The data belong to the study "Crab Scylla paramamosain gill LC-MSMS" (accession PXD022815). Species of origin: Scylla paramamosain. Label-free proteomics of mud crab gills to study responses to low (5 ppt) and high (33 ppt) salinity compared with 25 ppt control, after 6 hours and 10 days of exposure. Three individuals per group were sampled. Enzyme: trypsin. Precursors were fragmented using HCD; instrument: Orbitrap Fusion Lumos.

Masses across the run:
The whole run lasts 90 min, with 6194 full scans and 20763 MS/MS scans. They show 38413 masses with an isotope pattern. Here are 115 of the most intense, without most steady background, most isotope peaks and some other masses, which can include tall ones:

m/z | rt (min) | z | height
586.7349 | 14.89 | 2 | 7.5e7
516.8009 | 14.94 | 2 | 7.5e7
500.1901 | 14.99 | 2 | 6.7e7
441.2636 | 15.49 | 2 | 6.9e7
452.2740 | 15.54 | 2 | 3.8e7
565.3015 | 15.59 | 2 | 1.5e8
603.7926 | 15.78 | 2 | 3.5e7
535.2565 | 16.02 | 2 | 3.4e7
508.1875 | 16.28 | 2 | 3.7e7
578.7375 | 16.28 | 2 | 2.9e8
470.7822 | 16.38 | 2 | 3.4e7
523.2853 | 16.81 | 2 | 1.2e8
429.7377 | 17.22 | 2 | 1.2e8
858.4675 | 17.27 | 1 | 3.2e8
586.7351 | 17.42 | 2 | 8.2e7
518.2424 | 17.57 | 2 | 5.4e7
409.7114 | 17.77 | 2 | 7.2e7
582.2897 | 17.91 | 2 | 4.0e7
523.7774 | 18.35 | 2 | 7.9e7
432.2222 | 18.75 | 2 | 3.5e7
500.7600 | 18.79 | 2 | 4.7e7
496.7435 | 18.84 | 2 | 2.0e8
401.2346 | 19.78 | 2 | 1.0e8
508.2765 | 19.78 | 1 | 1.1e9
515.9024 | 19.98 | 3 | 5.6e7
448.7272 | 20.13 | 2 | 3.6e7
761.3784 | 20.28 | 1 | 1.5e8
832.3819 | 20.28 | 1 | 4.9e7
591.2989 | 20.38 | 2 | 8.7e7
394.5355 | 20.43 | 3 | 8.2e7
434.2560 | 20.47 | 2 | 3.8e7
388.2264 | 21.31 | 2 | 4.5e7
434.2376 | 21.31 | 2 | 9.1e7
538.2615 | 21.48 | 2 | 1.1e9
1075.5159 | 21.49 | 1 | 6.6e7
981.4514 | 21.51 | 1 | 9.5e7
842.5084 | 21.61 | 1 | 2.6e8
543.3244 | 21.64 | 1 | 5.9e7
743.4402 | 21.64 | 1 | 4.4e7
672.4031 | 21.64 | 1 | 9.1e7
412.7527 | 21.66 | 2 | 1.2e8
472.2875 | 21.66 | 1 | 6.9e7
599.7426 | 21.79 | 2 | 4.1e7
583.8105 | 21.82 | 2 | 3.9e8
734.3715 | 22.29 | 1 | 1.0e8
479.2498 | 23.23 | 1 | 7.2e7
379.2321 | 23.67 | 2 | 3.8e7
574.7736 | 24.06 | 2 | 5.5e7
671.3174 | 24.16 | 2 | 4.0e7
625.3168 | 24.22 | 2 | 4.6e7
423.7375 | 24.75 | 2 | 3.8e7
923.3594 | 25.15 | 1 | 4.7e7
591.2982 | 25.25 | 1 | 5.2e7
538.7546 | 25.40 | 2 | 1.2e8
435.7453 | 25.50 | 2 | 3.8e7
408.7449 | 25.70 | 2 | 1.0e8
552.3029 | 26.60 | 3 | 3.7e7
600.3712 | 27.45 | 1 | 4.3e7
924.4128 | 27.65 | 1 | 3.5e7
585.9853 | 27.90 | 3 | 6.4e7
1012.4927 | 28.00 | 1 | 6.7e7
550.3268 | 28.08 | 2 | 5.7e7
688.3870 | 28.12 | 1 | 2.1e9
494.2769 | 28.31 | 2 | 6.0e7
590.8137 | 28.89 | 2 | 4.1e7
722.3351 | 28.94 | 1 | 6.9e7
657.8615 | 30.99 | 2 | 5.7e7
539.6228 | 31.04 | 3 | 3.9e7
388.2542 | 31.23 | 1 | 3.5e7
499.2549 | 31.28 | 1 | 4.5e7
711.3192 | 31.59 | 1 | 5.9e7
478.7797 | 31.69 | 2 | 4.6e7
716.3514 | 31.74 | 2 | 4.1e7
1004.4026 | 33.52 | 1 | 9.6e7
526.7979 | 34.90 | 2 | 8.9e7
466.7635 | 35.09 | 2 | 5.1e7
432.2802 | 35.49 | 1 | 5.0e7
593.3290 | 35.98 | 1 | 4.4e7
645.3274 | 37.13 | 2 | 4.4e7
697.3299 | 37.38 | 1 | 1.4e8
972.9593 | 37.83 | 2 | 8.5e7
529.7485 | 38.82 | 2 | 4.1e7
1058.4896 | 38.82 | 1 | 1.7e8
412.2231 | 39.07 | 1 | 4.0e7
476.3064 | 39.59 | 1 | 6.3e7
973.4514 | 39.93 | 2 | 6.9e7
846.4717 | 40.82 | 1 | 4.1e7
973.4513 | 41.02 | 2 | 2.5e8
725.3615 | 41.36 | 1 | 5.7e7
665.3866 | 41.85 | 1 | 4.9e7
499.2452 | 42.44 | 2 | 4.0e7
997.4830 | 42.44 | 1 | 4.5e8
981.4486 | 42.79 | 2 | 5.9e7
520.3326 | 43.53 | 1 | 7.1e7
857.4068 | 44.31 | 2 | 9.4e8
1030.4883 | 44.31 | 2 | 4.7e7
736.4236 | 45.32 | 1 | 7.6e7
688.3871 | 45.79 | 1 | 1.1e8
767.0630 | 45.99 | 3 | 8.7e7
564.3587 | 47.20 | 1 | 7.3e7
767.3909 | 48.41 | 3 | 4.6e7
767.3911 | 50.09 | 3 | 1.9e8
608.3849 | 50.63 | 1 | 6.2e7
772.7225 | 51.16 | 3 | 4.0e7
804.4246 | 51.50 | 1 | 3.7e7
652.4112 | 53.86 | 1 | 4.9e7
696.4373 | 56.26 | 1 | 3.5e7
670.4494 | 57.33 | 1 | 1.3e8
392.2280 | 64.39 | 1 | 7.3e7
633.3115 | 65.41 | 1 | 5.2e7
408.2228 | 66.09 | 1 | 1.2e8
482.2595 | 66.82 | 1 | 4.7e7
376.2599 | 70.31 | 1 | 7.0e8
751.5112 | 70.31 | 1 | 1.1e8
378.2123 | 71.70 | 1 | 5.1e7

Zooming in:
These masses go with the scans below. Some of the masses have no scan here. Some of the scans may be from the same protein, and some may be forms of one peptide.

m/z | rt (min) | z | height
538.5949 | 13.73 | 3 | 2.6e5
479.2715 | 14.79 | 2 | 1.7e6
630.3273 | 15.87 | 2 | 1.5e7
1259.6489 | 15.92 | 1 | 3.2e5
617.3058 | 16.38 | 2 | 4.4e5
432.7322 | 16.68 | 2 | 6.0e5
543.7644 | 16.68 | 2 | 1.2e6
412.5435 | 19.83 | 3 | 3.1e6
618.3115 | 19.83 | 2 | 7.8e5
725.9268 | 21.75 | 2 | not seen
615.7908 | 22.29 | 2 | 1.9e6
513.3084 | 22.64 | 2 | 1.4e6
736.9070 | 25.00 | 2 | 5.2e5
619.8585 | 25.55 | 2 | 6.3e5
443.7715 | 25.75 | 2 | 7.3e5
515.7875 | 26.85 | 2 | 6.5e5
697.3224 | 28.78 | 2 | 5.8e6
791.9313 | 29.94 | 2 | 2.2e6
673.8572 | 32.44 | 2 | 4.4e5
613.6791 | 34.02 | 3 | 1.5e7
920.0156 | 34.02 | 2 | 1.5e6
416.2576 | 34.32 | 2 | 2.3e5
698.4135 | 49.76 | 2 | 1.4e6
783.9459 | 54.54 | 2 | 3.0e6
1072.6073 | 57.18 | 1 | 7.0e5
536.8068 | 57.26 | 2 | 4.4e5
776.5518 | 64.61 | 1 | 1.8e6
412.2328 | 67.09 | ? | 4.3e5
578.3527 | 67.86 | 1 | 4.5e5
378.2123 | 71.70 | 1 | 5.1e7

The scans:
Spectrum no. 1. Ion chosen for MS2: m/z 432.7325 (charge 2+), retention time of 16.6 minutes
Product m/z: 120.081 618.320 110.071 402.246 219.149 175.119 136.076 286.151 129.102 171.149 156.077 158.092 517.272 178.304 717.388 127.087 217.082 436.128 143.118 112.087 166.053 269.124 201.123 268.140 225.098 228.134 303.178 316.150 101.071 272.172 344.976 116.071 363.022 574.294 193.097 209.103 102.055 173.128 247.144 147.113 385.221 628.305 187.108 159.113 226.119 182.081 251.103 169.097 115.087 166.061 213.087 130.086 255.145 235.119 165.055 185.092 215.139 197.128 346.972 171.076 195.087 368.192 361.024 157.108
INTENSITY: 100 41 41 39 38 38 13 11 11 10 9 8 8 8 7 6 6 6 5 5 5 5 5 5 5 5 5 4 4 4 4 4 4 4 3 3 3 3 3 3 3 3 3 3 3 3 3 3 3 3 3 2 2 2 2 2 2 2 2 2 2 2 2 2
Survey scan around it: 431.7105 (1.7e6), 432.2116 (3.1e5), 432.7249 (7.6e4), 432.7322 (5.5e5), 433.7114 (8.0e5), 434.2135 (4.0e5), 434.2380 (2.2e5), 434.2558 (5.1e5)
Matches:
#1 FVTDVQR: very high, 98%
Source protein: Band 7 domain-containing protein (O3P69_015469, A0AAW0T799)
Assigned peaks:
imm. Q	101.07
imm. R-NH3	112.09
imm. F	120.08
y(1)-H2O	157.11
y(1)-NH3	158.09
VT-CO internal	173.13
y(1)	175.12
VT internal	201.12
TD internal	217.08
a(2)	219.15
VQ internal	228.13
b(2)	247.14
y(2)-NH3	286.15
y(2)	303.18
VTD internal	316.15
y(3)-NH3	385.22
y(3)	402.25
y(4)	517.27
y(5)	618.32
y(6)	717.39

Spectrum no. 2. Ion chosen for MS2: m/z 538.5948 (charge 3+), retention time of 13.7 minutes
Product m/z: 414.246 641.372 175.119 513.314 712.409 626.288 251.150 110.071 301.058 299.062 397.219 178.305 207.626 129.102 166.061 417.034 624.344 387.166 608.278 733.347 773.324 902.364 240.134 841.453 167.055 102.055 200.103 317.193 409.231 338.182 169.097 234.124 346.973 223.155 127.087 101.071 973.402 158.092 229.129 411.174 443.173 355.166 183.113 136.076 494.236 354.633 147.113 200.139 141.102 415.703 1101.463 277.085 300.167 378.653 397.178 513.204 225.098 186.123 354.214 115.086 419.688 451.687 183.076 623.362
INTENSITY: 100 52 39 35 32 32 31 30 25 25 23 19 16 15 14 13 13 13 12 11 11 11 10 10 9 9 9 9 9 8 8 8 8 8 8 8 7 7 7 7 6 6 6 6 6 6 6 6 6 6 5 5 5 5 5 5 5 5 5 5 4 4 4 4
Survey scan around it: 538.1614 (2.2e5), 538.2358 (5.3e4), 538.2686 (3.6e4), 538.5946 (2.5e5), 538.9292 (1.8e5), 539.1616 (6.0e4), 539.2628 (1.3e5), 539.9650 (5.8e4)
Matches:
#1 IHSSSNM[Oxidation]EAQVPAAR: very high, 99%
Source protein: PPIase cyclophilin-type domain-containing protein (O3P69_008685, A0AAW0SMK6)
Assigned peaks:
imm. Q	101.07
imm. E	102.06
imm. H	110.07
PA-CO internal	141.10
y(1)-NH3	158.09
PA internal	169.10
y(1)	175.12
AQ internal	200.10
y(4)++	207.63
a(2)	223.16
HS internal	225.10
y(2)-NH3	229.13
PAA internal	240.13
b(2)	251.15
M[Oxidation]E internal	277.09
y(3)-NH3	300.17
y(3)	317.19
b(3)	338.18
b(7)-NH3++	378.65
b(7)++	387.17
y(4)-NH3	397.22
y(4)	414.25
b(8)-NH3++	443.17
b(8)++	451.69
b(5)-H2O	494.24
y(5)	513.31
b(6)-H2O	608.28
y(6)-NH3	624.34
b(6)	626.29
y(6)	641.37
y(7)	712.41
b(7)	773.32
y(8)	841.45
b(8)	902.36
b(9)	973.40
b(10)	1101.46

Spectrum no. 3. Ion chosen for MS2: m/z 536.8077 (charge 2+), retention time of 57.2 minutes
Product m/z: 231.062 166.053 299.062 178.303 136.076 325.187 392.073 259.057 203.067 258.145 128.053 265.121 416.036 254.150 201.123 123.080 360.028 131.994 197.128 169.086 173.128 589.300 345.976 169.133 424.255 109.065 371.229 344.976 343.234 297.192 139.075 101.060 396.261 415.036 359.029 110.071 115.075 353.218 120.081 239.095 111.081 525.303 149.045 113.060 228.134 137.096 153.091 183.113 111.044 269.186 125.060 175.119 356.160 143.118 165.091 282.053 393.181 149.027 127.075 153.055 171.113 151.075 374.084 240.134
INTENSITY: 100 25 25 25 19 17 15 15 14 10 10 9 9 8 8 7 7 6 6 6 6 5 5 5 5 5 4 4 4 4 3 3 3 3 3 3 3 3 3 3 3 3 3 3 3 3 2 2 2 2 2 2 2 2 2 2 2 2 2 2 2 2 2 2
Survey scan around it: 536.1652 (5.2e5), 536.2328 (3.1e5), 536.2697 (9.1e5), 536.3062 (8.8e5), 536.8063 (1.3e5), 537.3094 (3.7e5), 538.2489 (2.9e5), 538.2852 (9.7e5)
Matches:
#1 ISLGLPVGAVM[Oxidation]: high, 85%
#2 anything else: very low, 15%
Source protein: Large ribosomal subunit protein uL14 (O3P69_015865, A0AAW0T914)
Assigned peaks:
y(1)	166.05
a(2)	173.13
b(2)-H2O	183.11
b(2)	201.12
y(2)	265.12
a(4)	343.23
b(4)-H2O	353.22
b(4)	371.23
y(4)	393.18
y(6)-CH4SO	525.30
y(6)	589.30

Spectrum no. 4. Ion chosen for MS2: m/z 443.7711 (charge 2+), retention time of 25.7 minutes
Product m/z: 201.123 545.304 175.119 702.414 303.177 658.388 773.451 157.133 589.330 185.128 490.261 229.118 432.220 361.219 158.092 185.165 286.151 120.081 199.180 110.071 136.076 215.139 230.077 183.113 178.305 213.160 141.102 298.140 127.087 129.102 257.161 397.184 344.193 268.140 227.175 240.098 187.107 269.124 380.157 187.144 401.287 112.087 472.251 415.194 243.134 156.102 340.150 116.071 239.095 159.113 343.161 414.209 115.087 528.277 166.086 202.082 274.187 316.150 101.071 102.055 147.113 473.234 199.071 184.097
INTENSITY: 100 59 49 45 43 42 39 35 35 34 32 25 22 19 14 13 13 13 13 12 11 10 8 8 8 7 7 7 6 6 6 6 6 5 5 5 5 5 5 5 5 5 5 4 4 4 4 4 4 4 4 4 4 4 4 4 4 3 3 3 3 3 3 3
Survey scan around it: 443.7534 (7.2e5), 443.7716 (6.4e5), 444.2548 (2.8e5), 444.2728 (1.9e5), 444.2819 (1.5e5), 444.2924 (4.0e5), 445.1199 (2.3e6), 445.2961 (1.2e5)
Matches:
#1 IALVESVR: very high, 99%
Source protein: Uncharacterized protein (D2DT20)
Assigned peaks:
imm. E	102.06
imm. R-NH3	112.09
a(2)	157.13
y(1)-NH3	158.09
y(1)	175.12
b(2)	185.13
y(2)-NH3	257.16
y(2)	274.19
VES-H2O internal	298.14
VES internal	316.15
y(3)-NH3	344.19
y(3)	361.22
y(4)-H2O	472.25
y(4)-NH3	473.23
y(4)	490.26
y(5)	589.33
y(6)	702.41
y(7)	773.45

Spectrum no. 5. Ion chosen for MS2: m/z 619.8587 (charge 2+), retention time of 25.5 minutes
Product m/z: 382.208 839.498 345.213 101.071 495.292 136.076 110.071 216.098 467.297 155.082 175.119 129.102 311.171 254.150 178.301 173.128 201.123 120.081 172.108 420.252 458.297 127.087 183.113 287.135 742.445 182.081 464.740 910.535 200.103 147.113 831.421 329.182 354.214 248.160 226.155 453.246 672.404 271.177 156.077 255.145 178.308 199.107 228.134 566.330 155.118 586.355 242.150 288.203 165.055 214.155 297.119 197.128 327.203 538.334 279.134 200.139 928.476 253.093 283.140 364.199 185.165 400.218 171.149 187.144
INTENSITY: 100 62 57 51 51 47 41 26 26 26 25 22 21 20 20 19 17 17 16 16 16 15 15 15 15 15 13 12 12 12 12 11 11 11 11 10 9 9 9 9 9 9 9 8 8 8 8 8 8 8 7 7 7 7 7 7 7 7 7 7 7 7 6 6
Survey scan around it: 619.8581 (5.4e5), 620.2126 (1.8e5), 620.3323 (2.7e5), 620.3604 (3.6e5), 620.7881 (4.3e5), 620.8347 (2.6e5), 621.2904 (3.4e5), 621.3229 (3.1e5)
Matches:
#1 LSQAPGVQIPTK: very high, 99%
Source protein: Uncharacterized protein (O3P69_001613, A0AAW0V1H0)
Assigned peaks:
imm. Q	101.07
y(1)-H2O	129.10
y(1)	147.11
a(2)	173.13
b(2)-H2O	183.11
b(2)	201.12
y(2)	248.16
PGV internal	254.15
SQA internal	287.14
b(3)-H2O	311.17
y(3)-H2O	327.20
b(3)	329.18
y(3)	345.21
b(4)-H2O	382.21
b(4)	400.22
y(8)++	420.25
y(4)	458.30
PGVQI internal	495.29
y(5)	586.36
y(7)	742.45
y(8)	839.50
y(9)	910.54

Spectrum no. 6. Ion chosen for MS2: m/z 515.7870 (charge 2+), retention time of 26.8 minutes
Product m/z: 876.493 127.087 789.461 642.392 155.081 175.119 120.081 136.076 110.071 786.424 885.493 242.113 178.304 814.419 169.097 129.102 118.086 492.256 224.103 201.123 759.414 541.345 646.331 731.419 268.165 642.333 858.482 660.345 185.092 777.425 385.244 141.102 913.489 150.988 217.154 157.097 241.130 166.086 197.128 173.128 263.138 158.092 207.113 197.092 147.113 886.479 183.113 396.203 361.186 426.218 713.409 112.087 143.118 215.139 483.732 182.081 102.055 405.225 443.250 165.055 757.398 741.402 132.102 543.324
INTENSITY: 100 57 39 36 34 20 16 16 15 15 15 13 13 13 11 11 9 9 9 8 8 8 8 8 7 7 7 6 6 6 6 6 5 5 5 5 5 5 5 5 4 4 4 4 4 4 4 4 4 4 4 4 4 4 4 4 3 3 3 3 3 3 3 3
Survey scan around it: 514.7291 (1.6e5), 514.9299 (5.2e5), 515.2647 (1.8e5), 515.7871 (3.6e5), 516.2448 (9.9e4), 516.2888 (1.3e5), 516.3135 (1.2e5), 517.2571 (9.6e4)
Matches:
#1 GPSFTRPAVV: very high, 99%
Source protein: Uncharacterized protein (O3P69_007563, A0AAW0UYQ3)
Assigned peaks:
imm. R-NH3	112.09
y(1)	118.09
imm. F	120.08
a(2)	127.09
PA-CO internal	141.10
b(2)	155.08
PS-CO internal	157.10
PA internal	169.10
PS internal	185.09
y(2)	217.15
b(3)-H2O	224.10
b(3)	242.11
PAV internal	268.17
y(4)	385.24
FTR internal	405.23
SFTR internal	492.26
y(5)	541.35
y(6)	642.39
b(6)	646.33
a(8)	786.42
y(7)	789.46
b(8)	814.42
y(8)-H2O	858.48
y(8)	876.49
a(9)	885.49
b(9)	913.49

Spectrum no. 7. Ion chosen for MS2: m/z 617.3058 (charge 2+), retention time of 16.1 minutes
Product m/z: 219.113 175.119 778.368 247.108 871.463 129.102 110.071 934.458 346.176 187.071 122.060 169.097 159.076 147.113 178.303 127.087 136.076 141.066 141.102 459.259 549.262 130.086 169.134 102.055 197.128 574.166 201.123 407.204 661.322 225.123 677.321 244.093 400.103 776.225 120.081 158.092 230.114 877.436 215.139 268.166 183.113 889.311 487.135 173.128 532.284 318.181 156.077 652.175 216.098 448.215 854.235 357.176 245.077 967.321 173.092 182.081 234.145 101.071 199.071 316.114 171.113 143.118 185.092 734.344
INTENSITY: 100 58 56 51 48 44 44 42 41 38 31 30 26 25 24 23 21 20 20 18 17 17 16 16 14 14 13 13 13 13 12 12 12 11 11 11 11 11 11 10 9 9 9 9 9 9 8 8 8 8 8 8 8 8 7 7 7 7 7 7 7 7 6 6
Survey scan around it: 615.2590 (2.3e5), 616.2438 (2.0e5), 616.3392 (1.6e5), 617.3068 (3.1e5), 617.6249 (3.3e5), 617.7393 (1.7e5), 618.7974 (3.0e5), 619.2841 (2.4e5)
Matches:
#1 GELGVTQTASDR: very high, 99%
Source protein: Cubilin (O3P69_001286, A0AAW0URK2)
Assigned peaks:
imm. Q	101.07
imm. E	102.06
y(1)-NH3	158.09
a(2)	159.08
y(1)	175.12
b(2)	187.07
b(4)	357.18
y(4)	448.22
y(5)	549.26
y(6)	677.32
y(7)	778.37
y(8)	877.44
y(9)	934.46

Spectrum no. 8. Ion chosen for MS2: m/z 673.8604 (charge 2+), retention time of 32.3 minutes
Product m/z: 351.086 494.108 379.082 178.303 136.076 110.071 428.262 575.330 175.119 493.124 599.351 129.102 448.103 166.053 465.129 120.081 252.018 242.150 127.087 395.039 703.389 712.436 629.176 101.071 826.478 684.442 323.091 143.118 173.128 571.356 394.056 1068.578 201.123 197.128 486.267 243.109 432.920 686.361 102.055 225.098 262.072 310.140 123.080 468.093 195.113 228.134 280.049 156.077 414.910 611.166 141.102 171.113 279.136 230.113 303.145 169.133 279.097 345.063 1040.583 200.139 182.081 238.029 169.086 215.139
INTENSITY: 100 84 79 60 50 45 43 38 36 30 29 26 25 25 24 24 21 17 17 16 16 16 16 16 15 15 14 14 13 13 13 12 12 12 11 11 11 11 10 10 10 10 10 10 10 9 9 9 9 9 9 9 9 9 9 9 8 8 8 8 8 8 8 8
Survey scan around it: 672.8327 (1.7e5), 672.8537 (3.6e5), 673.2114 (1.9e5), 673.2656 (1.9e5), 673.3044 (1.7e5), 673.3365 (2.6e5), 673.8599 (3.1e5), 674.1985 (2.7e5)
Matches:
#1 RDITIINQNIM[Oxidation]: moderate, 65%
#2 anything else: very low, 35%
Source protein: Uncharacterized protein (D2DT20), if the peptide is right
Assigned peaks:
imm. Q	101.07
y(1)-CH4SO	102.06
y(1)	166.05
y(2)-CH4SO	215.14
y(2)	279.14
b(4)	486.27
a(5)	571.36
b(5)	599.35
a(6)	684.44
b(6)	712.44
b(7)	826.48
a(9)	1040.58
b(9)	1068.58

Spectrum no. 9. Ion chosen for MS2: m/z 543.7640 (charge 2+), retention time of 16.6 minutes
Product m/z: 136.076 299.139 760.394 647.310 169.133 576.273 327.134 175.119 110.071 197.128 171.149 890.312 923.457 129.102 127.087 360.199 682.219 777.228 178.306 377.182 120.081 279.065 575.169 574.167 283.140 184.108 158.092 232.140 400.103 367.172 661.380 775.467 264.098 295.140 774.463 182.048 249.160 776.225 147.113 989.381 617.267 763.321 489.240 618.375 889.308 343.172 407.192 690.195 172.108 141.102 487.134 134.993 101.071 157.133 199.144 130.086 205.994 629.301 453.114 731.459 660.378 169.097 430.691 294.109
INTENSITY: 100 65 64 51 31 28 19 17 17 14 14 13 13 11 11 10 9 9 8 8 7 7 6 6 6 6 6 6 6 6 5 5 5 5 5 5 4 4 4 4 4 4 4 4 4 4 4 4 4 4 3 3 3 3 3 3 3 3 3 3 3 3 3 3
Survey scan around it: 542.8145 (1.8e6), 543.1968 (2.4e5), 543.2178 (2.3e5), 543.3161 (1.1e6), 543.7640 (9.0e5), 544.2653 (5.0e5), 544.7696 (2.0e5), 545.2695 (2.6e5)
Matches:
#1 YYLASEQGR: very high, 99%
Source protein: CPR type cuticle protein (O3P69_013164, A0AAW0U1Z9)
Assigned peaks:
imm. Q	101.07
imm. Y	136.08
y(1)-NH3	158.09
y(1)	175.12
y(2)	232.14
a(2)	299.14
b(2)	327.13
y(3)-NH3	343.17
y(3)	360.20
y(4)	489.24
y(5)	576.27
y(6)-H2O	629.30
y(6)	647.31
y(7)	760.39
y(8)	923.46

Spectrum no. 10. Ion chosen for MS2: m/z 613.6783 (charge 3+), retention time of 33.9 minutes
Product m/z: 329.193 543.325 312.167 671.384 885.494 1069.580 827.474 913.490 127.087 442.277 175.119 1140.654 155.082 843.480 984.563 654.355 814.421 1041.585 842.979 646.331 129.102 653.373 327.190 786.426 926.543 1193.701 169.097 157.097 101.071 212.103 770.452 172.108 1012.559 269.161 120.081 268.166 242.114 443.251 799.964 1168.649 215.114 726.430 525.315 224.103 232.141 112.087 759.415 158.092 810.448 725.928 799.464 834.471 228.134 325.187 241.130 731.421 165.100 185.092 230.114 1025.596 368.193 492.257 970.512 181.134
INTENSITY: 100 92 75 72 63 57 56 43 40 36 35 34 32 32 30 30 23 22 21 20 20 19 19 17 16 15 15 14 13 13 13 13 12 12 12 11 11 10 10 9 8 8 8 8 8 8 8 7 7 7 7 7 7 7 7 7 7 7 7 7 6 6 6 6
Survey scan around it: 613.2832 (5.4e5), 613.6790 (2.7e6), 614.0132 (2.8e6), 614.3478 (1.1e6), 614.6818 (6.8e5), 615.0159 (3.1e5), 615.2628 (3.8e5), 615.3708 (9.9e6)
Relative to scan 6, this peptide measures about 808.45 Da heavier. Recurring here: that scan's b(2), b(3), b(6), b(8) and b(9). Shifted by that mass: that scan's y(1) to 926.54 (y(9) here), y(4) to 1193.70 (y(12) here).
Matches:
#1 GPSFTRPAVVGVQTLPGR: very high, 99%
Source protein: Uncharacterized protein (O3P69_007563, A0AAW0UYQ3)
Assigned peaks:
imm. Q	101.07
imm. R-NH3	112.09
imm. F	120.08
a(2)	127.09
VG-CO internal	129.10
b(2)	155.08
VG internal	157.10
y(1)-NH3	158.09
y(3)++	165.10
PA internal	169.10
y(1)	175.12
PS internal	185.09
QT-H2O internal	212.10
y(2)-NH3	215.11
b(3)-H2O	224.10
VQ internal	228.13
QT internal	230.11
y(2)	232.14
b(3)	242.11
PAV internal	268.17
y(3)-NH3	312.17
y(6)-H2O++	327.19
y(3)	329.19
y(4)	442.28
SFTR internal	492.26
y(5)-H2O	525.32
y(5)	543.33
b(6)	646.33
y(6)-H2O	653.37
y(6)-NH3	654.36
y(6)	671.38
y(14)++	725.93
y(14)++ iso1	726.43
y(7)	770.45
a(8)	786.43
y(15)++	799.46
y(15)++ iso1	799.96
y(8)-NH3	810.45
b(8)	814.42
y(8)	827.47
y(16)-NH3++	834.47
y(16)++	842.98
y(16)++ iso1	843.48
a(9)	885.49
b(9)	913.49
y(9)	926.54
a(10)	984.56
b(10)	1012.56
a(11)	1041.59
b(11)	1069.58
a(12)	1140.65
b(12)	1168.65
y(12)	1193.70

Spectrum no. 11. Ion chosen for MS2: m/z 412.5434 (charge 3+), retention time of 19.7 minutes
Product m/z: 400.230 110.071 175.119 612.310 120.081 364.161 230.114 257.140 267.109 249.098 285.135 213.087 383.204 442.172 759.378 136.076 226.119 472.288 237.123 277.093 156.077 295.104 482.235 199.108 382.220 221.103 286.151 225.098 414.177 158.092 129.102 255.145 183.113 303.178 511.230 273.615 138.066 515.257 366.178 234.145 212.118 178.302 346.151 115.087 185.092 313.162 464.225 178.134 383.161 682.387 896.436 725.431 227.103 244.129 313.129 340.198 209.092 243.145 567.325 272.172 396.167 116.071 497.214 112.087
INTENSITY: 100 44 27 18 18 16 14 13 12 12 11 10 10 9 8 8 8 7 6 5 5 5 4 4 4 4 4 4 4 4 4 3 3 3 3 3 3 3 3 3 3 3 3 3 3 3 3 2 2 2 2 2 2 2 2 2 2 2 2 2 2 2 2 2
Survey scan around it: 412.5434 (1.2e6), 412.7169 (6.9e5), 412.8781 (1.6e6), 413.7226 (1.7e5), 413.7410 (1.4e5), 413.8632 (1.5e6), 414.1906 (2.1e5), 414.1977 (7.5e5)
Matches:
#1 LPEHFPDPQR: very high, 99%
Source protein: Cytochrome P450 302a1, mitochondrial (O3P69_015840, A0AAW0T8F6)
Assigned peaks:
imm. H	110.07
imm. R-NH3	112.09
imm. F	120.08
y(1)-NH3	158.09
y(1)	175.12
PD-CO internal	185.09
PE-CO internal	199.11
PE-H2O internal	209.09
PD internal	213.09
PQ internal	226.12
PE internal	227.10
EH-H2O internal	249.10
HF-CO internal	257.14
EH internal	267.11
HF internal	285.14
y(2)-NH3	286.15
y(2)	303.18
PEH-H2O internal	346.15
PEH internal	364.16
y(3)-H2O	382.22
y(3)-NH3	383.20
EHF-H2O internal	396.17
y(3)	400.23
EHF internal	414.18
HFPD internal	497.21
PEHF internal	511.23
y(4)	515.26
y(5)	612.31
y(6)	759.38
y(7)	896.44

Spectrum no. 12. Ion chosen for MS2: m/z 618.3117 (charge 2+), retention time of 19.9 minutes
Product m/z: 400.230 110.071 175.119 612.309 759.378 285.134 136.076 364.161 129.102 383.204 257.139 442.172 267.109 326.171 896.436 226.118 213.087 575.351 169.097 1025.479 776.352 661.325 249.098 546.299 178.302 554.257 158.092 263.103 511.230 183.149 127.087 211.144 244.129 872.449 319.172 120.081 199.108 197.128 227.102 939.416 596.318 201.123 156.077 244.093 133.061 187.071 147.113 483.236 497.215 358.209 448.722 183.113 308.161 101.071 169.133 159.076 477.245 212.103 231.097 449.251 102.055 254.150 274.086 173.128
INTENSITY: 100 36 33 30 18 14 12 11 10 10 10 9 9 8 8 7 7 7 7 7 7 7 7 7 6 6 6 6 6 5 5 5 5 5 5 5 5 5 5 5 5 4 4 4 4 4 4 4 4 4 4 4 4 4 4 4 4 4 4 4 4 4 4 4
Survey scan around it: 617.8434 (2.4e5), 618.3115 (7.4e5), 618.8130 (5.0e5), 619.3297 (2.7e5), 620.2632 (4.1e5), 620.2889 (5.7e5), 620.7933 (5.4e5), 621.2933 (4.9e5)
Same neutral mass as scan 11, in a different charge state and at about the same time. Shared peaks include scan 11's y(1), y(3), y(5), y(6) and y(7).
Matches:
#1 LPEHFPDPQR: very high, 99%
Source protein: Cytochrome P450 302a1, mitochondrial (O3P69_015840, A0AAW0T8F6)
Assigned peaks:
imm. Q	101.07
imm. E	102.06
imm. H	110.07
imm. F	120.08
y(1)-NH3	158.09
y(1)	175.12
a(2)	183.15
PE-CO internal	199.11
b(2)	211.14
PD internal	213.09
PQ internal	226.12
PE internal	227.10
EH-H2O internal	249.10
HF-CO internal	257.14
EH internal	267.11
HF internal	285.13
PEH internal	364.16
y(3)-NH3	383.20
y(3)	400.23
y(7)++	448.72
a(4)	449.25
b(4)	477.25
HFPD internal	497.22
PEHF internal	511.23
y(5)	612.31
y(6)	759.38
y(7)	896.44
y(8)	1025.48

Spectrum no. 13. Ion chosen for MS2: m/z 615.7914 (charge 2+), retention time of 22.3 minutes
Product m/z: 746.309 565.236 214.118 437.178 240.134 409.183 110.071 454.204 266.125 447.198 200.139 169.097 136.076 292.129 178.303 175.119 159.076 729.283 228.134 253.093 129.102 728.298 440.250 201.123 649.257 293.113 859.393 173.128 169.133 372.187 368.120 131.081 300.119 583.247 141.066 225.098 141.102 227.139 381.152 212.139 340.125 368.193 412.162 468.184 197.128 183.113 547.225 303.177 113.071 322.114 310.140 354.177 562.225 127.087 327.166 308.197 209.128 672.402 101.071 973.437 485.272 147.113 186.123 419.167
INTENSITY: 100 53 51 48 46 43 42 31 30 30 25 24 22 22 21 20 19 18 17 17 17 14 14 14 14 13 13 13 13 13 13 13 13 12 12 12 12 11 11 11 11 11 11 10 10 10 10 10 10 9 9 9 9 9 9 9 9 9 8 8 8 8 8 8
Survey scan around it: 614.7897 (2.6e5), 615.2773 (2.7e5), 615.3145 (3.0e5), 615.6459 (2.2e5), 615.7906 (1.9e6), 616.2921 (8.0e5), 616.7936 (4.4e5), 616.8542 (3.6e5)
Matches:
#1 GTVNLPSDHQY: very high, 99%
Source protein: CPR type cuticle protein (O3P69_013164, A0AAW0U1Z9)
Assigned peaks:
imm. Q	101.07
imm. H	110.07
a(2)	131.08
imm. Y	136.08
b(2)-H2O	141.07
b(2)	159.08
b(3)-H2O	240.13
y(2)-H2O	292.13
y(2)-NH3	293.11
PSD internal	300.12
y(2)	310.14
SDH-H2O internal	322.11
SDH internal	340.13
b(4)-H2O	354.18
b(4)	372.19
DHQ internal	381.15
PSDH internal	437.18
y(3)	447.20
SDHQ internal	468.18
b(5)	485.27
y(4)	562.23
PSDHQ internal	565.24
y(5)	649.26
y(6)-H2O	728.30
y(6)-NH3	729.28
y(6)	746.31
y(7)	859.39
y(8)	973.44

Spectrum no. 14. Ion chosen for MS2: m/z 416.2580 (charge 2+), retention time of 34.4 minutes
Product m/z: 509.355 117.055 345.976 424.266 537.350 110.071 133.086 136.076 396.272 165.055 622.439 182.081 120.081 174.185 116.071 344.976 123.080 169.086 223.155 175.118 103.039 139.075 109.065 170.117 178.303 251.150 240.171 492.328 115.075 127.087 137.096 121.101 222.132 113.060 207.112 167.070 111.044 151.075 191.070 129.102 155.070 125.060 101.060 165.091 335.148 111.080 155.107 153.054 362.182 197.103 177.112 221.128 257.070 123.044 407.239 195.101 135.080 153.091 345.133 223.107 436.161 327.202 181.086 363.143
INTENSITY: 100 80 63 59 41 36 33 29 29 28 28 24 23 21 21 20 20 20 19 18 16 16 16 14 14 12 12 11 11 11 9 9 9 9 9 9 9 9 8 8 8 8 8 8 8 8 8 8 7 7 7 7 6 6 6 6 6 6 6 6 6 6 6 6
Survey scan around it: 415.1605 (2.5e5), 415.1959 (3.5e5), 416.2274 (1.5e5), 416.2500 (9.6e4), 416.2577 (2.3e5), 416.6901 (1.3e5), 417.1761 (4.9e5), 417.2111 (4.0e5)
Matches:
#1 RGPLIIY: high, 90%
Source protein: Large ribosomal subunit protein uL4 C-terminal domain-containing protein (O3P69_004370, A0AAW0UD84)
Assigned peaks:
imm. Y	136.08
y(1)	182.08
b(2)-NH3	197.10
a(4)	396.27
b(4)-NH3	407.24
b(4)	424.27
a(5)	509.36
b(5)	537.35

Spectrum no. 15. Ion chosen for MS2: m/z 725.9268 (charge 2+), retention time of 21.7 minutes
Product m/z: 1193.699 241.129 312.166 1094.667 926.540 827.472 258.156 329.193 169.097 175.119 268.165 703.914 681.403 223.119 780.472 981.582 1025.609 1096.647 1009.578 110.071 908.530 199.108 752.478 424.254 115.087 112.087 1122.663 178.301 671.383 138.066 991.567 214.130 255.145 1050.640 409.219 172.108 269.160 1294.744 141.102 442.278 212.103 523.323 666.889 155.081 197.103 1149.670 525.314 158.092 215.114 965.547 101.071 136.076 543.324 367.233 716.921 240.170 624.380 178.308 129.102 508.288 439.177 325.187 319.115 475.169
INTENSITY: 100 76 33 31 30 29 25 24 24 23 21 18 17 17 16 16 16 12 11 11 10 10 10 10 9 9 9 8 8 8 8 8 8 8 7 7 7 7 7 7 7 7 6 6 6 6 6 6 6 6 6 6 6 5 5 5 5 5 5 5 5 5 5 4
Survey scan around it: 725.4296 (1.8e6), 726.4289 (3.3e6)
Against scan 10, the neutral mass is about 388.17 Da lighter. Recurring here: scan 10's y(1), y(3), y(4), y(5), y(6), y(8), y(9) and y(12). Moved by the same mass: that scan's b(6) to 258.16 (b(2) here), b(9) to 525.31 (b(5) here), b(10) to 624.38 (b(6) here), b(11) to 681.40 (b(7) here), b(12) to 780.47 (b(8) here).
Matches:
#1 TRPAVVGVQTLPGR: very high, 99%
Source protein: Uncharacterized protein (O3P69_007563, A0AAW0UYQ3)
Assigned peaks:
imm. Q	101.07
imm. R-NH3	112.09
PA-CO internal	141.10
PG internal	155.08
y(1)-NH3	158.09
PA internal	169.10
y(1)	175.12
y(2)-H2O	214.13
y(2)-NH3	215.11
b(2)-NH3	241.13
b(2)	258.16
PAV internal	268.17
y(3)-NH3	312.17
y(3)	329.19
PAVV internal	367.23
b(4)-NH3	409.22
PAVVG internal	424.25
y(4)	442.28
b(5)-NH3	508.29
PAVVGV internal	523.32
b(5)	525.31
y(5)	543.32
b(6)	624.38
y(13)-NH3++	666.89
y(6)	671.38
b(7)	681.40
p-H2O++	716.92
a(8)	752.48
b(8)	780.47
y(8)	827.47
b(9)	908.53
y(9)	926.54
a(10)	981.58
b(10)-H2O	991.57
b(10)	1009.58
y(10)	1025.61
a(11)	1094.67
y(11)	1096.65
b(11)	1122.66
y(12)	1193.70

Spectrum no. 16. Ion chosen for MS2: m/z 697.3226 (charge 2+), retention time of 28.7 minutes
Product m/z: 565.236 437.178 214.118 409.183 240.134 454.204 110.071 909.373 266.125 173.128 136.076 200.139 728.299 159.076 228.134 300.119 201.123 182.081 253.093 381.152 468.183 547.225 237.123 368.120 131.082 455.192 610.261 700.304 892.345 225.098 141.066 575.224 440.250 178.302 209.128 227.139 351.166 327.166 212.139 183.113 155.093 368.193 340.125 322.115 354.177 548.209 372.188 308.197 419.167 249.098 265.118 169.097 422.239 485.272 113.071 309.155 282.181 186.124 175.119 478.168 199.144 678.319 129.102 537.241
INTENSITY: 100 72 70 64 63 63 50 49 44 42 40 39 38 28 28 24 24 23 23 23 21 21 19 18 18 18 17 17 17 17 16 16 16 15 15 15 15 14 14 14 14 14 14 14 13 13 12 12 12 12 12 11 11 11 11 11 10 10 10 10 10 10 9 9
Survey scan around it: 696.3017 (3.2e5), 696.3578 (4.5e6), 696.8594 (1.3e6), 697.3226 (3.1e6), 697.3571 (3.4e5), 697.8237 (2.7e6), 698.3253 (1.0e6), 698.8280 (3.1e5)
Compared with scan 13, the neutral mass is about 163.06 Da heavier. Recurring here: that scan's b(2), b(4) and b(5). Moved by the same mass: scan 13's y(3) to 610.26 (y(4) here), y(6) to 909.37 (y(7) here).
Matches:
#1 GTVNLPSDHQYY: moderate, 80%
#2 anything else: very low, 20%
Source protein: CPR type cuticle protein (O3P69_013164, A0AAW0U1Z9), if the peptide is right
Assigned peaks:
imm. H	110.07
a(2)	131.08
imm. Y	136.08
b(2)-H2O	141.07
b(2)	159.08
y(1)	182.08
b(3)-H2O	240.13
PSD internal	300.12
SDH-H2O internal	322.12
SDH internal	340.13
b(4)-H2O	354.18
b(4)	372.19
DHQ internal	381.15
PSDH internal	437.18
y(7)++	455.19
SDHQ internal	468.18
b(5)	485.27
PSDHQ internal	565.24
y(4)	610.26
PSDHQY internal	728.30
y(7)-NH3	892.35
y(7)	909.37

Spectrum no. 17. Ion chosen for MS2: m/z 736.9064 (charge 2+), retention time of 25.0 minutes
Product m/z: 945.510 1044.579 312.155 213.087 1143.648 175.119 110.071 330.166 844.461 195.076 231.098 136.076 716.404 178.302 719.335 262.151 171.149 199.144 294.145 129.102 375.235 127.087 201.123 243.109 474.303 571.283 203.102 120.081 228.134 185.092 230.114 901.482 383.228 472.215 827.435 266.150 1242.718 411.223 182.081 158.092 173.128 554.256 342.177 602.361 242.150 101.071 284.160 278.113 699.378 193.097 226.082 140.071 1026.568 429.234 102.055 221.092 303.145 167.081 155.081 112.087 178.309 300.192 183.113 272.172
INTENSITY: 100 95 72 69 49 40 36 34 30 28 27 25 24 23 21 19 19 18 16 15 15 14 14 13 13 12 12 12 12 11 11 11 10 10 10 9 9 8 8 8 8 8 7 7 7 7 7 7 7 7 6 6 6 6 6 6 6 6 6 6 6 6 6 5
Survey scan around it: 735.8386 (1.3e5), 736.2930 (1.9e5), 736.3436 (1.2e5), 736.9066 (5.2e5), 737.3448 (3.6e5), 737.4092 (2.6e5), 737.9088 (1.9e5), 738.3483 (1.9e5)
Matches:
#1 ETVVVTQNQVISR: very high, 99%
Source protein: Cytochrome P450 302a1, mitochondrial (O3P69_015840, A0AAW0T8F6)
Assigned peaks:
imm. Q	101.07
a(1)	102.06
imm. R-NH3	112.09
y(1)-NH3	158.09
VV-CO internal	171.15
TV-CO internal	173.13
y(1)	175.12
TV-H2O internal	183.11
VV internal	199.14
TV internal	201.12
a(2)	203.10
b(2)-H2O	213.09
QV internal	228.13
TQ internal	230.11
b(2)	231.10
QN internal	243.11
y(2)	262.15
TVV internal	300.19
b(3)-H2O	312.16
b(3)	330.17
NQV internal	342.18
y(3)	375.24
b(4)-H2O	411.22
b(4)	429.23
TQNQ internal	472.22
y(4)	474.30
y(5)	602.36
y(6)-NH3	699.38
y(6)	716.40
y(7)-NH3	827.44
y(7)	844.46
y(8)	945.51
y(9)-H2O	1026.57
y(9)	1044.58
y(10)	1143.65
y(11)	1242.72

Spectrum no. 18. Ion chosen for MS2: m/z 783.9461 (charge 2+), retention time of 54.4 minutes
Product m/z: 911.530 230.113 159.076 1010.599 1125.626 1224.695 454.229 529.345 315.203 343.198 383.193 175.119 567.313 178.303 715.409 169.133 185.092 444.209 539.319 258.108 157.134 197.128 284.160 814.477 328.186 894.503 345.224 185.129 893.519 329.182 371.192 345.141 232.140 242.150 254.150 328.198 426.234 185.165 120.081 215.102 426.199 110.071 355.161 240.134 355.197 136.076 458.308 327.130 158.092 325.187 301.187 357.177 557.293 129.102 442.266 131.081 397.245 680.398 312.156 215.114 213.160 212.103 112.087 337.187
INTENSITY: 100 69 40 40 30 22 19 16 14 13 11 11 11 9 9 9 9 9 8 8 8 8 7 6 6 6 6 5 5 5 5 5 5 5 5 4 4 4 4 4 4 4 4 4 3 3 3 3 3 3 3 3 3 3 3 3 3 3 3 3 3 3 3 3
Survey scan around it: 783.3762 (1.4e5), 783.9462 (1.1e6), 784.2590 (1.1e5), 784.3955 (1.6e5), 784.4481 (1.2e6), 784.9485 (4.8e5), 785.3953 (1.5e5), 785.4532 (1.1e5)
Matches:
#1 TGAIVDVPVGEAILGR: very high, 99%
Source protein: ATP synthase subunit alpha (O3P69_017724, A0AAW0SJ94)
Assigned peaks:
imm. R-NH3	112.09
a(2)	131.08
AI-CO internal	157.13
y(1)-NH3	158.09
b(2)	159.08
VP-CO internal	169.13
y(1)	175.12
AI internal	185.13
IV-CO internal	185.17
VP internal	197.13
b(3)-H2O	212.10
IV internal	213.16
VD internal	215.10
y(2)-NH3	215.11
b(3)	230.11
y(2)	232.14
GAI internal	242.15
PVG internal	254.15
GEA internal	258.11
DVP internal	312.16
a(4)	315.20
b(4)-H2O	325.19
IVD internal	328.19
y(3)-NH3	328.20
b(4)	343.20
y(3)	345.22
VGEA internal	357.18
GEAI internal	371.19
PVGE internal	383.19
b(5)	442.27
PVGEA internal	454.23
y(4)	458.31
y(5)	529.35
b(6)	557.29
PVGEAI internal	567.31
y(7)	715.41
y(8)	814.48
y(9)-H2O	893.52
y(9)-NH3	894.50
y(9)	911.53
y(10)	1010.60
y(11)	1125.63
y(12)	1224.70

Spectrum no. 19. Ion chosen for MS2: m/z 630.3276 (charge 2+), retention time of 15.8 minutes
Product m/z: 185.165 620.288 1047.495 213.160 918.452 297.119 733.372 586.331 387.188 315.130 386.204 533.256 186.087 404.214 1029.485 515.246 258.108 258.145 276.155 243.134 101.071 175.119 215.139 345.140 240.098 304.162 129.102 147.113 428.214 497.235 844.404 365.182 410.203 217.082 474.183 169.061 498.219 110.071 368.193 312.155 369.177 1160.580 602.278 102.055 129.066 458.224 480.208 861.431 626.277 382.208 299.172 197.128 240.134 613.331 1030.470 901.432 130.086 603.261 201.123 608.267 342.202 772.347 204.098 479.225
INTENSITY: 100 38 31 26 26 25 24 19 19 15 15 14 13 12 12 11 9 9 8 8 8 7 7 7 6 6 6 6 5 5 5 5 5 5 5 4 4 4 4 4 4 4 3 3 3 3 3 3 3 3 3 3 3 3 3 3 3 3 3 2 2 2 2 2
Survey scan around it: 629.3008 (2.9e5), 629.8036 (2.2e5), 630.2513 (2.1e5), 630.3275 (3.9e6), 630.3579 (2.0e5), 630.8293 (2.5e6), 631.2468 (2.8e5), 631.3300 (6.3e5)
Matches:
#1 VIEGQLSEQEK: very high, 99%
Source protein: Uncharacterized protein (D2DT20)
Assigned peaks:
imm. Q	101.07
imm. E	102.06
y(1)-H2O	129.10
y(1)-NH3	130.09
y(1)	147.11
a(2)	185.17
GQ internal	186.09
LS internal	201.12
b(2)	213.16
IE-CO internal	215.14
SE internal	217.08
EQ-H2O internal	240.10
IE internal	243.13
EQ internal	258.11
y(2)-H2O	258.15
y(2)	276.16
EGQ-H2O internal	297.12
GQL internal	299.17
EGQ internal	315.13
b(3)	342.20
SEQ internal	345.14
y(3)-H2O	386.20
y(3)-NH3	387.19
y(3)	404.21
IEGQ internal	428.21
QLSE internal	458.22
SEQE internal	474.18
y(4)-H2O	515.25
y(4)	533.26
y(5)-H2O	602.28
y(5)-NH3	603.26
y(5)	620.29
y(6)	733.37
y(7)-NH3	844.40
y(7)	861.43
y(8)-NH3	901.43
y(8)	918.45
y(9)-H2O	1029.49
y(9)-NH3	1030.47
y(9)	1047.50
y(10)	1160.58

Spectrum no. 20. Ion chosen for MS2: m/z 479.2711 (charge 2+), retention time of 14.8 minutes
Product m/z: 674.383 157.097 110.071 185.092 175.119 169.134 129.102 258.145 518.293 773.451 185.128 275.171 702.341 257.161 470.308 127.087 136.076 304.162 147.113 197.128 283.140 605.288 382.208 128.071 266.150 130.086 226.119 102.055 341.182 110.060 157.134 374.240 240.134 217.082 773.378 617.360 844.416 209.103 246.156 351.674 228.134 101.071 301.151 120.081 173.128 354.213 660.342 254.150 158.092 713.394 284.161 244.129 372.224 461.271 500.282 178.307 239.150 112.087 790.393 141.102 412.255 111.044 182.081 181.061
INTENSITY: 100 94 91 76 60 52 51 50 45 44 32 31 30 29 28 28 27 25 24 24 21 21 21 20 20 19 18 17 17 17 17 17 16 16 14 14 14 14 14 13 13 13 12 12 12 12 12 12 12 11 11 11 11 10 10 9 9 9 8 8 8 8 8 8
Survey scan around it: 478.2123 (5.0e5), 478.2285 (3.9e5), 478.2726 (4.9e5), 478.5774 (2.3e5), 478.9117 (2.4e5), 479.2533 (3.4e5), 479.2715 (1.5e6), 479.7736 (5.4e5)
Matches:
#1 SPVGVGSVQK: very high, 99%
Source protein: Ribosomal protein S19e (D2DT22)
Assigned peaks:
imm. Q	101.07
y(1)-H2O	129.10
y(1)-NH3	130.09
y(1)	147.11
a(2)	157.10
b(2)	185.09
VGS-H2O internal	226.12
VGS internal	244.13
PVG internal	254.15
y(2)-H2O	257.16
y(2)-NH3	258.15
b(3)-H2O	266.15
y(2)	275.17
b(3)	284.16
GVGS internal	301.15
b(4)	341.18
y(3)	374.24
y(4)	461.27
y(5)-H2O	500.28
y(5)	518.29
y(6)	617.36
y(7)	674.38
y(8)	773.45

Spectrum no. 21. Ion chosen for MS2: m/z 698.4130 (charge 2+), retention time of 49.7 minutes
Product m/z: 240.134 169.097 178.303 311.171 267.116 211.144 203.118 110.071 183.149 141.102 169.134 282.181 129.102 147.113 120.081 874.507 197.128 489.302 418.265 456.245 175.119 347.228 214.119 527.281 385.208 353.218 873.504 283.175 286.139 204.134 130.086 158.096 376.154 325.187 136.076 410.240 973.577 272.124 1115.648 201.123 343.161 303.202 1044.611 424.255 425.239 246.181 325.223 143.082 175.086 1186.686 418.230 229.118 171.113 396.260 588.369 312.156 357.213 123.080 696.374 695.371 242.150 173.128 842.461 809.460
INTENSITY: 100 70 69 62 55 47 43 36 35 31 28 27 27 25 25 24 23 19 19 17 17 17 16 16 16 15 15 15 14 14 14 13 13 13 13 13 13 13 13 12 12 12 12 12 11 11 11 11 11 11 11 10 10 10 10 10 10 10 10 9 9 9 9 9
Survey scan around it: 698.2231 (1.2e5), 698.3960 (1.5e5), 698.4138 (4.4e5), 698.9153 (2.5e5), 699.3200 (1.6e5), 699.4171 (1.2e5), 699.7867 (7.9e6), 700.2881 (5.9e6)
Matches:
#1 LPAAAVGDIVAATVK: very high, 99%
Source protein: Large ribosomal subunit protein uL14 (O3P69_015865, A0AAW0T914)
Assigned peaks:
y(1)-H2O	129.10
y(1)-NH3	130.09
y(1)	147.11
a(2)	183.15
b(2)	211.14
AAA internal	214.12
PAA internal	240.13
AAV internal	242.15
y(2)	246.18
VGD internal	272.12
b(3)	282.18
GDI internal	286.14
PAAA internal	311.17
a(4)	325.22
AVGD internal	343.16
y(3)	347.23
b(4)	353.22
VGDI internal	385.21
a(5)	396.26
PAAAV internal	410.24
y(4)	418.27
b(5)	424.26
y(5)	489.30
y(6)	588.37
b(8)	695.37
y(9)	873.50

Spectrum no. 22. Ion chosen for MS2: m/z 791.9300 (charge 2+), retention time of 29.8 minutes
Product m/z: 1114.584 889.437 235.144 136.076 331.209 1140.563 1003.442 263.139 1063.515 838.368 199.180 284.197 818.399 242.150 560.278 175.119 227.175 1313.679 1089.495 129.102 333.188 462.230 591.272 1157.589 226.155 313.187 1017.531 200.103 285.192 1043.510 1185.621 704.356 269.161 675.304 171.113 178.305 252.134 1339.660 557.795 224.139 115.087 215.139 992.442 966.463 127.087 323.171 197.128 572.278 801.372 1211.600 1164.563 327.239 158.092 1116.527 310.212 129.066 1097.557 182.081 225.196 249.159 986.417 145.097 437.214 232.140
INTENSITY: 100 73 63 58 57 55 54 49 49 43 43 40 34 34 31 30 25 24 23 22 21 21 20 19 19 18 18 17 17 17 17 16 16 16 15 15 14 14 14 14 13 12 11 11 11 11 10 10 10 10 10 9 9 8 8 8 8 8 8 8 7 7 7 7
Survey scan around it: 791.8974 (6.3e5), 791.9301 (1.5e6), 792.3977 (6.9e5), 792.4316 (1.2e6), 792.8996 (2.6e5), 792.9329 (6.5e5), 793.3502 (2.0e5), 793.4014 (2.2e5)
Matches: no confident match

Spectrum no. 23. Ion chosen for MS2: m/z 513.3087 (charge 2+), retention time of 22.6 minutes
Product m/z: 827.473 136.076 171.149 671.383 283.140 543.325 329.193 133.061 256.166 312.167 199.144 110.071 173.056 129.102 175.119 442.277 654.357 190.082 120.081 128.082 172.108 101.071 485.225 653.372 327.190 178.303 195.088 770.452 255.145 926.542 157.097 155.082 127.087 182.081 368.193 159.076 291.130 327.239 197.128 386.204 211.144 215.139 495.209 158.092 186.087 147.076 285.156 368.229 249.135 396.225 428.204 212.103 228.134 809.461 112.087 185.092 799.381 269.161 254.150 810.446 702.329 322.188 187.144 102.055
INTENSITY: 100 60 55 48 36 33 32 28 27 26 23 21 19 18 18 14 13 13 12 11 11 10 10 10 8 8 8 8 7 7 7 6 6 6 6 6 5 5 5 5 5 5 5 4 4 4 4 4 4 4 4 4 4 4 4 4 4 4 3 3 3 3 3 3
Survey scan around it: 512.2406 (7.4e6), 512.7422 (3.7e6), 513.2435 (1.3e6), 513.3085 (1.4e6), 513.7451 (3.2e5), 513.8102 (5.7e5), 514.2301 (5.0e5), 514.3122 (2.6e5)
Relative to scan 15, this peptide measures about 425.24 Da lighter. The peaks in common include scan 15's y(1), y(3), y(4), y(5), y(6), y(8) and y(9). Shifted by that mass: scan 15's b(6) to 199.14 (b(2) here), b(7) to 256.17 (b(3) here).
Matches:
#1 VVGVQTLPGR: very high, 99%
Source protein: Uncharacterized protein (O3P69_007563, A0AAW0UYQ3)
Assigned peaks:
imm. Q	101.07
imm. R-NH3	112.09
PG-CO internal	127.09
VG-CO internal	129.10
PG internal	155.08
VG internal	157.10
y(1)-NH3	158.09
a(2)	171.15
y(1)	175.12
TL-CO internal	187.14
TL-H2O internal	197.13
b(2)	199.14
LP internal	211.14
TL internal	215.14
VQ internal	228.13
b(3)	256.17
GVQ internal	285.16
y(3)-NH3	312.17
y(6)-H2O++	327.19
y(3)	329.19
GVQT internal	386.20
y(4)	442.28
y(5)	543.33
y(6)-H2O	653.37
y(6)-NH3	654.36
y(6)	671.38
y(7)	770.45
y(8)-H2O	809.46
y(8)-NH3	810.45
y(8)	827.47
y(9)	926.54

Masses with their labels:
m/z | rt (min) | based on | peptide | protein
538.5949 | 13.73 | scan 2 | IHSSSNM[Oxidation]EAQVPAAR | PPIase cyclophilin-type domain-containing protein (A0AAW0SMK6)
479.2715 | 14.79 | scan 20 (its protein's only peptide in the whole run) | SPVGVGSVQK | Ribosomal protein S19e (D2DT22) (rests on one peptide)
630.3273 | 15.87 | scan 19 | VIEGQLSEQEK | Uncharacterized protein (D2DT20)
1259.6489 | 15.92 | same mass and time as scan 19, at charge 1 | VIEGQLSEQEK | Uncharacterized protein (D2DT20)
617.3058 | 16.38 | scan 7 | GELGVTQTASDR | Cubilin (A0AAW0URK2)
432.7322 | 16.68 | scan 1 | FVTDVQR | Band 7 domain-containing protein (A0AAW0T799)
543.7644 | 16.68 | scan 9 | YYLASEQGR | CPR type cuticle protein (A0AAW0U1Z9)
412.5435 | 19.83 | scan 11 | LPEHFPDPQR | Cytochrome P450 302a1, mitochondrial (A0AAW0T8F6)
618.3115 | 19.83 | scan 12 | LPEHFPDPQR | Cytochrome P450 302a1, mitochondrial (A0AAW0T8F6)
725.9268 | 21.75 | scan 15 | TRPAVVGVQTLPGR | Uncharacterized protein (A0AAW0UYQ3)
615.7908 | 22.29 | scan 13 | GTVNLPSDHQY | CPR type cuticle protein (A0AAW0U1Z9)
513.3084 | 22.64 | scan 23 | VVGVQTLPGR | Uncharacterized protein (A0AAW0UYQ3)
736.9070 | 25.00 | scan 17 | ETVVVTQNQVISR | Cytochrome P450 302a1, mitochondrial (A0AAW0T8F6)
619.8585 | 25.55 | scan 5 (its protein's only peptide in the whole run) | LSQAPGVQIPTK | Uncharacterized protein (A0AAW0V1H0) (rests on one peptide)
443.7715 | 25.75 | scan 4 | IALVESVR | Uncharacterized protein (D2DT20)
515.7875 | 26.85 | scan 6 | GPSFTRPAVV | Uncharacterized protein (A0AAW0UYQ3)
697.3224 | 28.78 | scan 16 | GTVNLPSDHQYY (uncertain) | CPR type cuticle protein (A0AAW0U1Z9), if the peptide is right
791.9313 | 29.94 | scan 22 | unknown | -
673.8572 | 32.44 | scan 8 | RDITIINQNIM[Oxidation] (uncertain) | Uncharacterized protein (D2DT20), if the peptide is right
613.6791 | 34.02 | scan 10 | GPSFTRPAVVGVQTLPGR | Uncharacterized protein (A0AAW0UYQ3)
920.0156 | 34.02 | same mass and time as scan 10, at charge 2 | GPSFTRPAVVGVQTLPGR | Uncharacterized protein (A0AAW0UYQ3)
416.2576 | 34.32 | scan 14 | RGPLIIY | Large ribosomal subunit protein uL4 C-terminal domain-containing protein (A0AAW0UD84)
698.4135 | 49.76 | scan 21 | LPAAAVGDIVAATVK | Large ribosomal subunit protein uL14 (A0AAW0T914)
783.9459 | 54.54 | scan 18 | TGAIVDVPVGEAILGR | ATP synthase subunit alpha (A0AAW0SJ94)
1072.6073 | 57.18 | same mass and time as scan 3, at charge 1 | ISLGLPVGAVM[Oxidation] | Large ribosomal subunit protein uL14 (A0AAW0T914)
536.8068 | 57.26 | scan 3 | ISLGLPVGAVM[Oxidation] | Large ribosomal subunit protein uL14 (A0AAW0T914)
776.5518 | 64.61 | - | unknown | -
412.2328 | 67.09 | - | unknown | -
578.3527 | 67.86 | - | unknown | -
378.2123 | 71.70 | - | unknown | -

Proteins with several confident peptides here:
- Scans 3 and 21: 2 peptides of Large ribosomal subunit protein uL14 (O3P69_015865, A0AAW0T914). These scans cover residues 16-26 and 52-66 of its 140 residues.
- Scans 4 and 19: 2 peptides of Uncharacterized protein (D2DT20). These scans cover residues 84-94 and 136-143 of its 147 residues. Scan 8 may belong here too.
- Scans 6, 10, 15 and 23: 4 peptides of Uncharacterized protein (O3P69_007563, A0AAW0UYQ3). These scans cover residues 37-54 of its 132 residues.
- Scans 9 and 13: 2 peptides of CPR type cuticle protein (O3P69_013164, A0AAW0U1Z9). These scans cover residues 72-80 and 114-124 of its 146 residues. Scan 16 may belong here too.
- Scans 11, 12 and 17: 2 peptides of Cytochrome P450 302a1, mitochondrial (O3P69_015840, A0AAW0T8F6). These scans cover residues 436-458 of its 538 residues.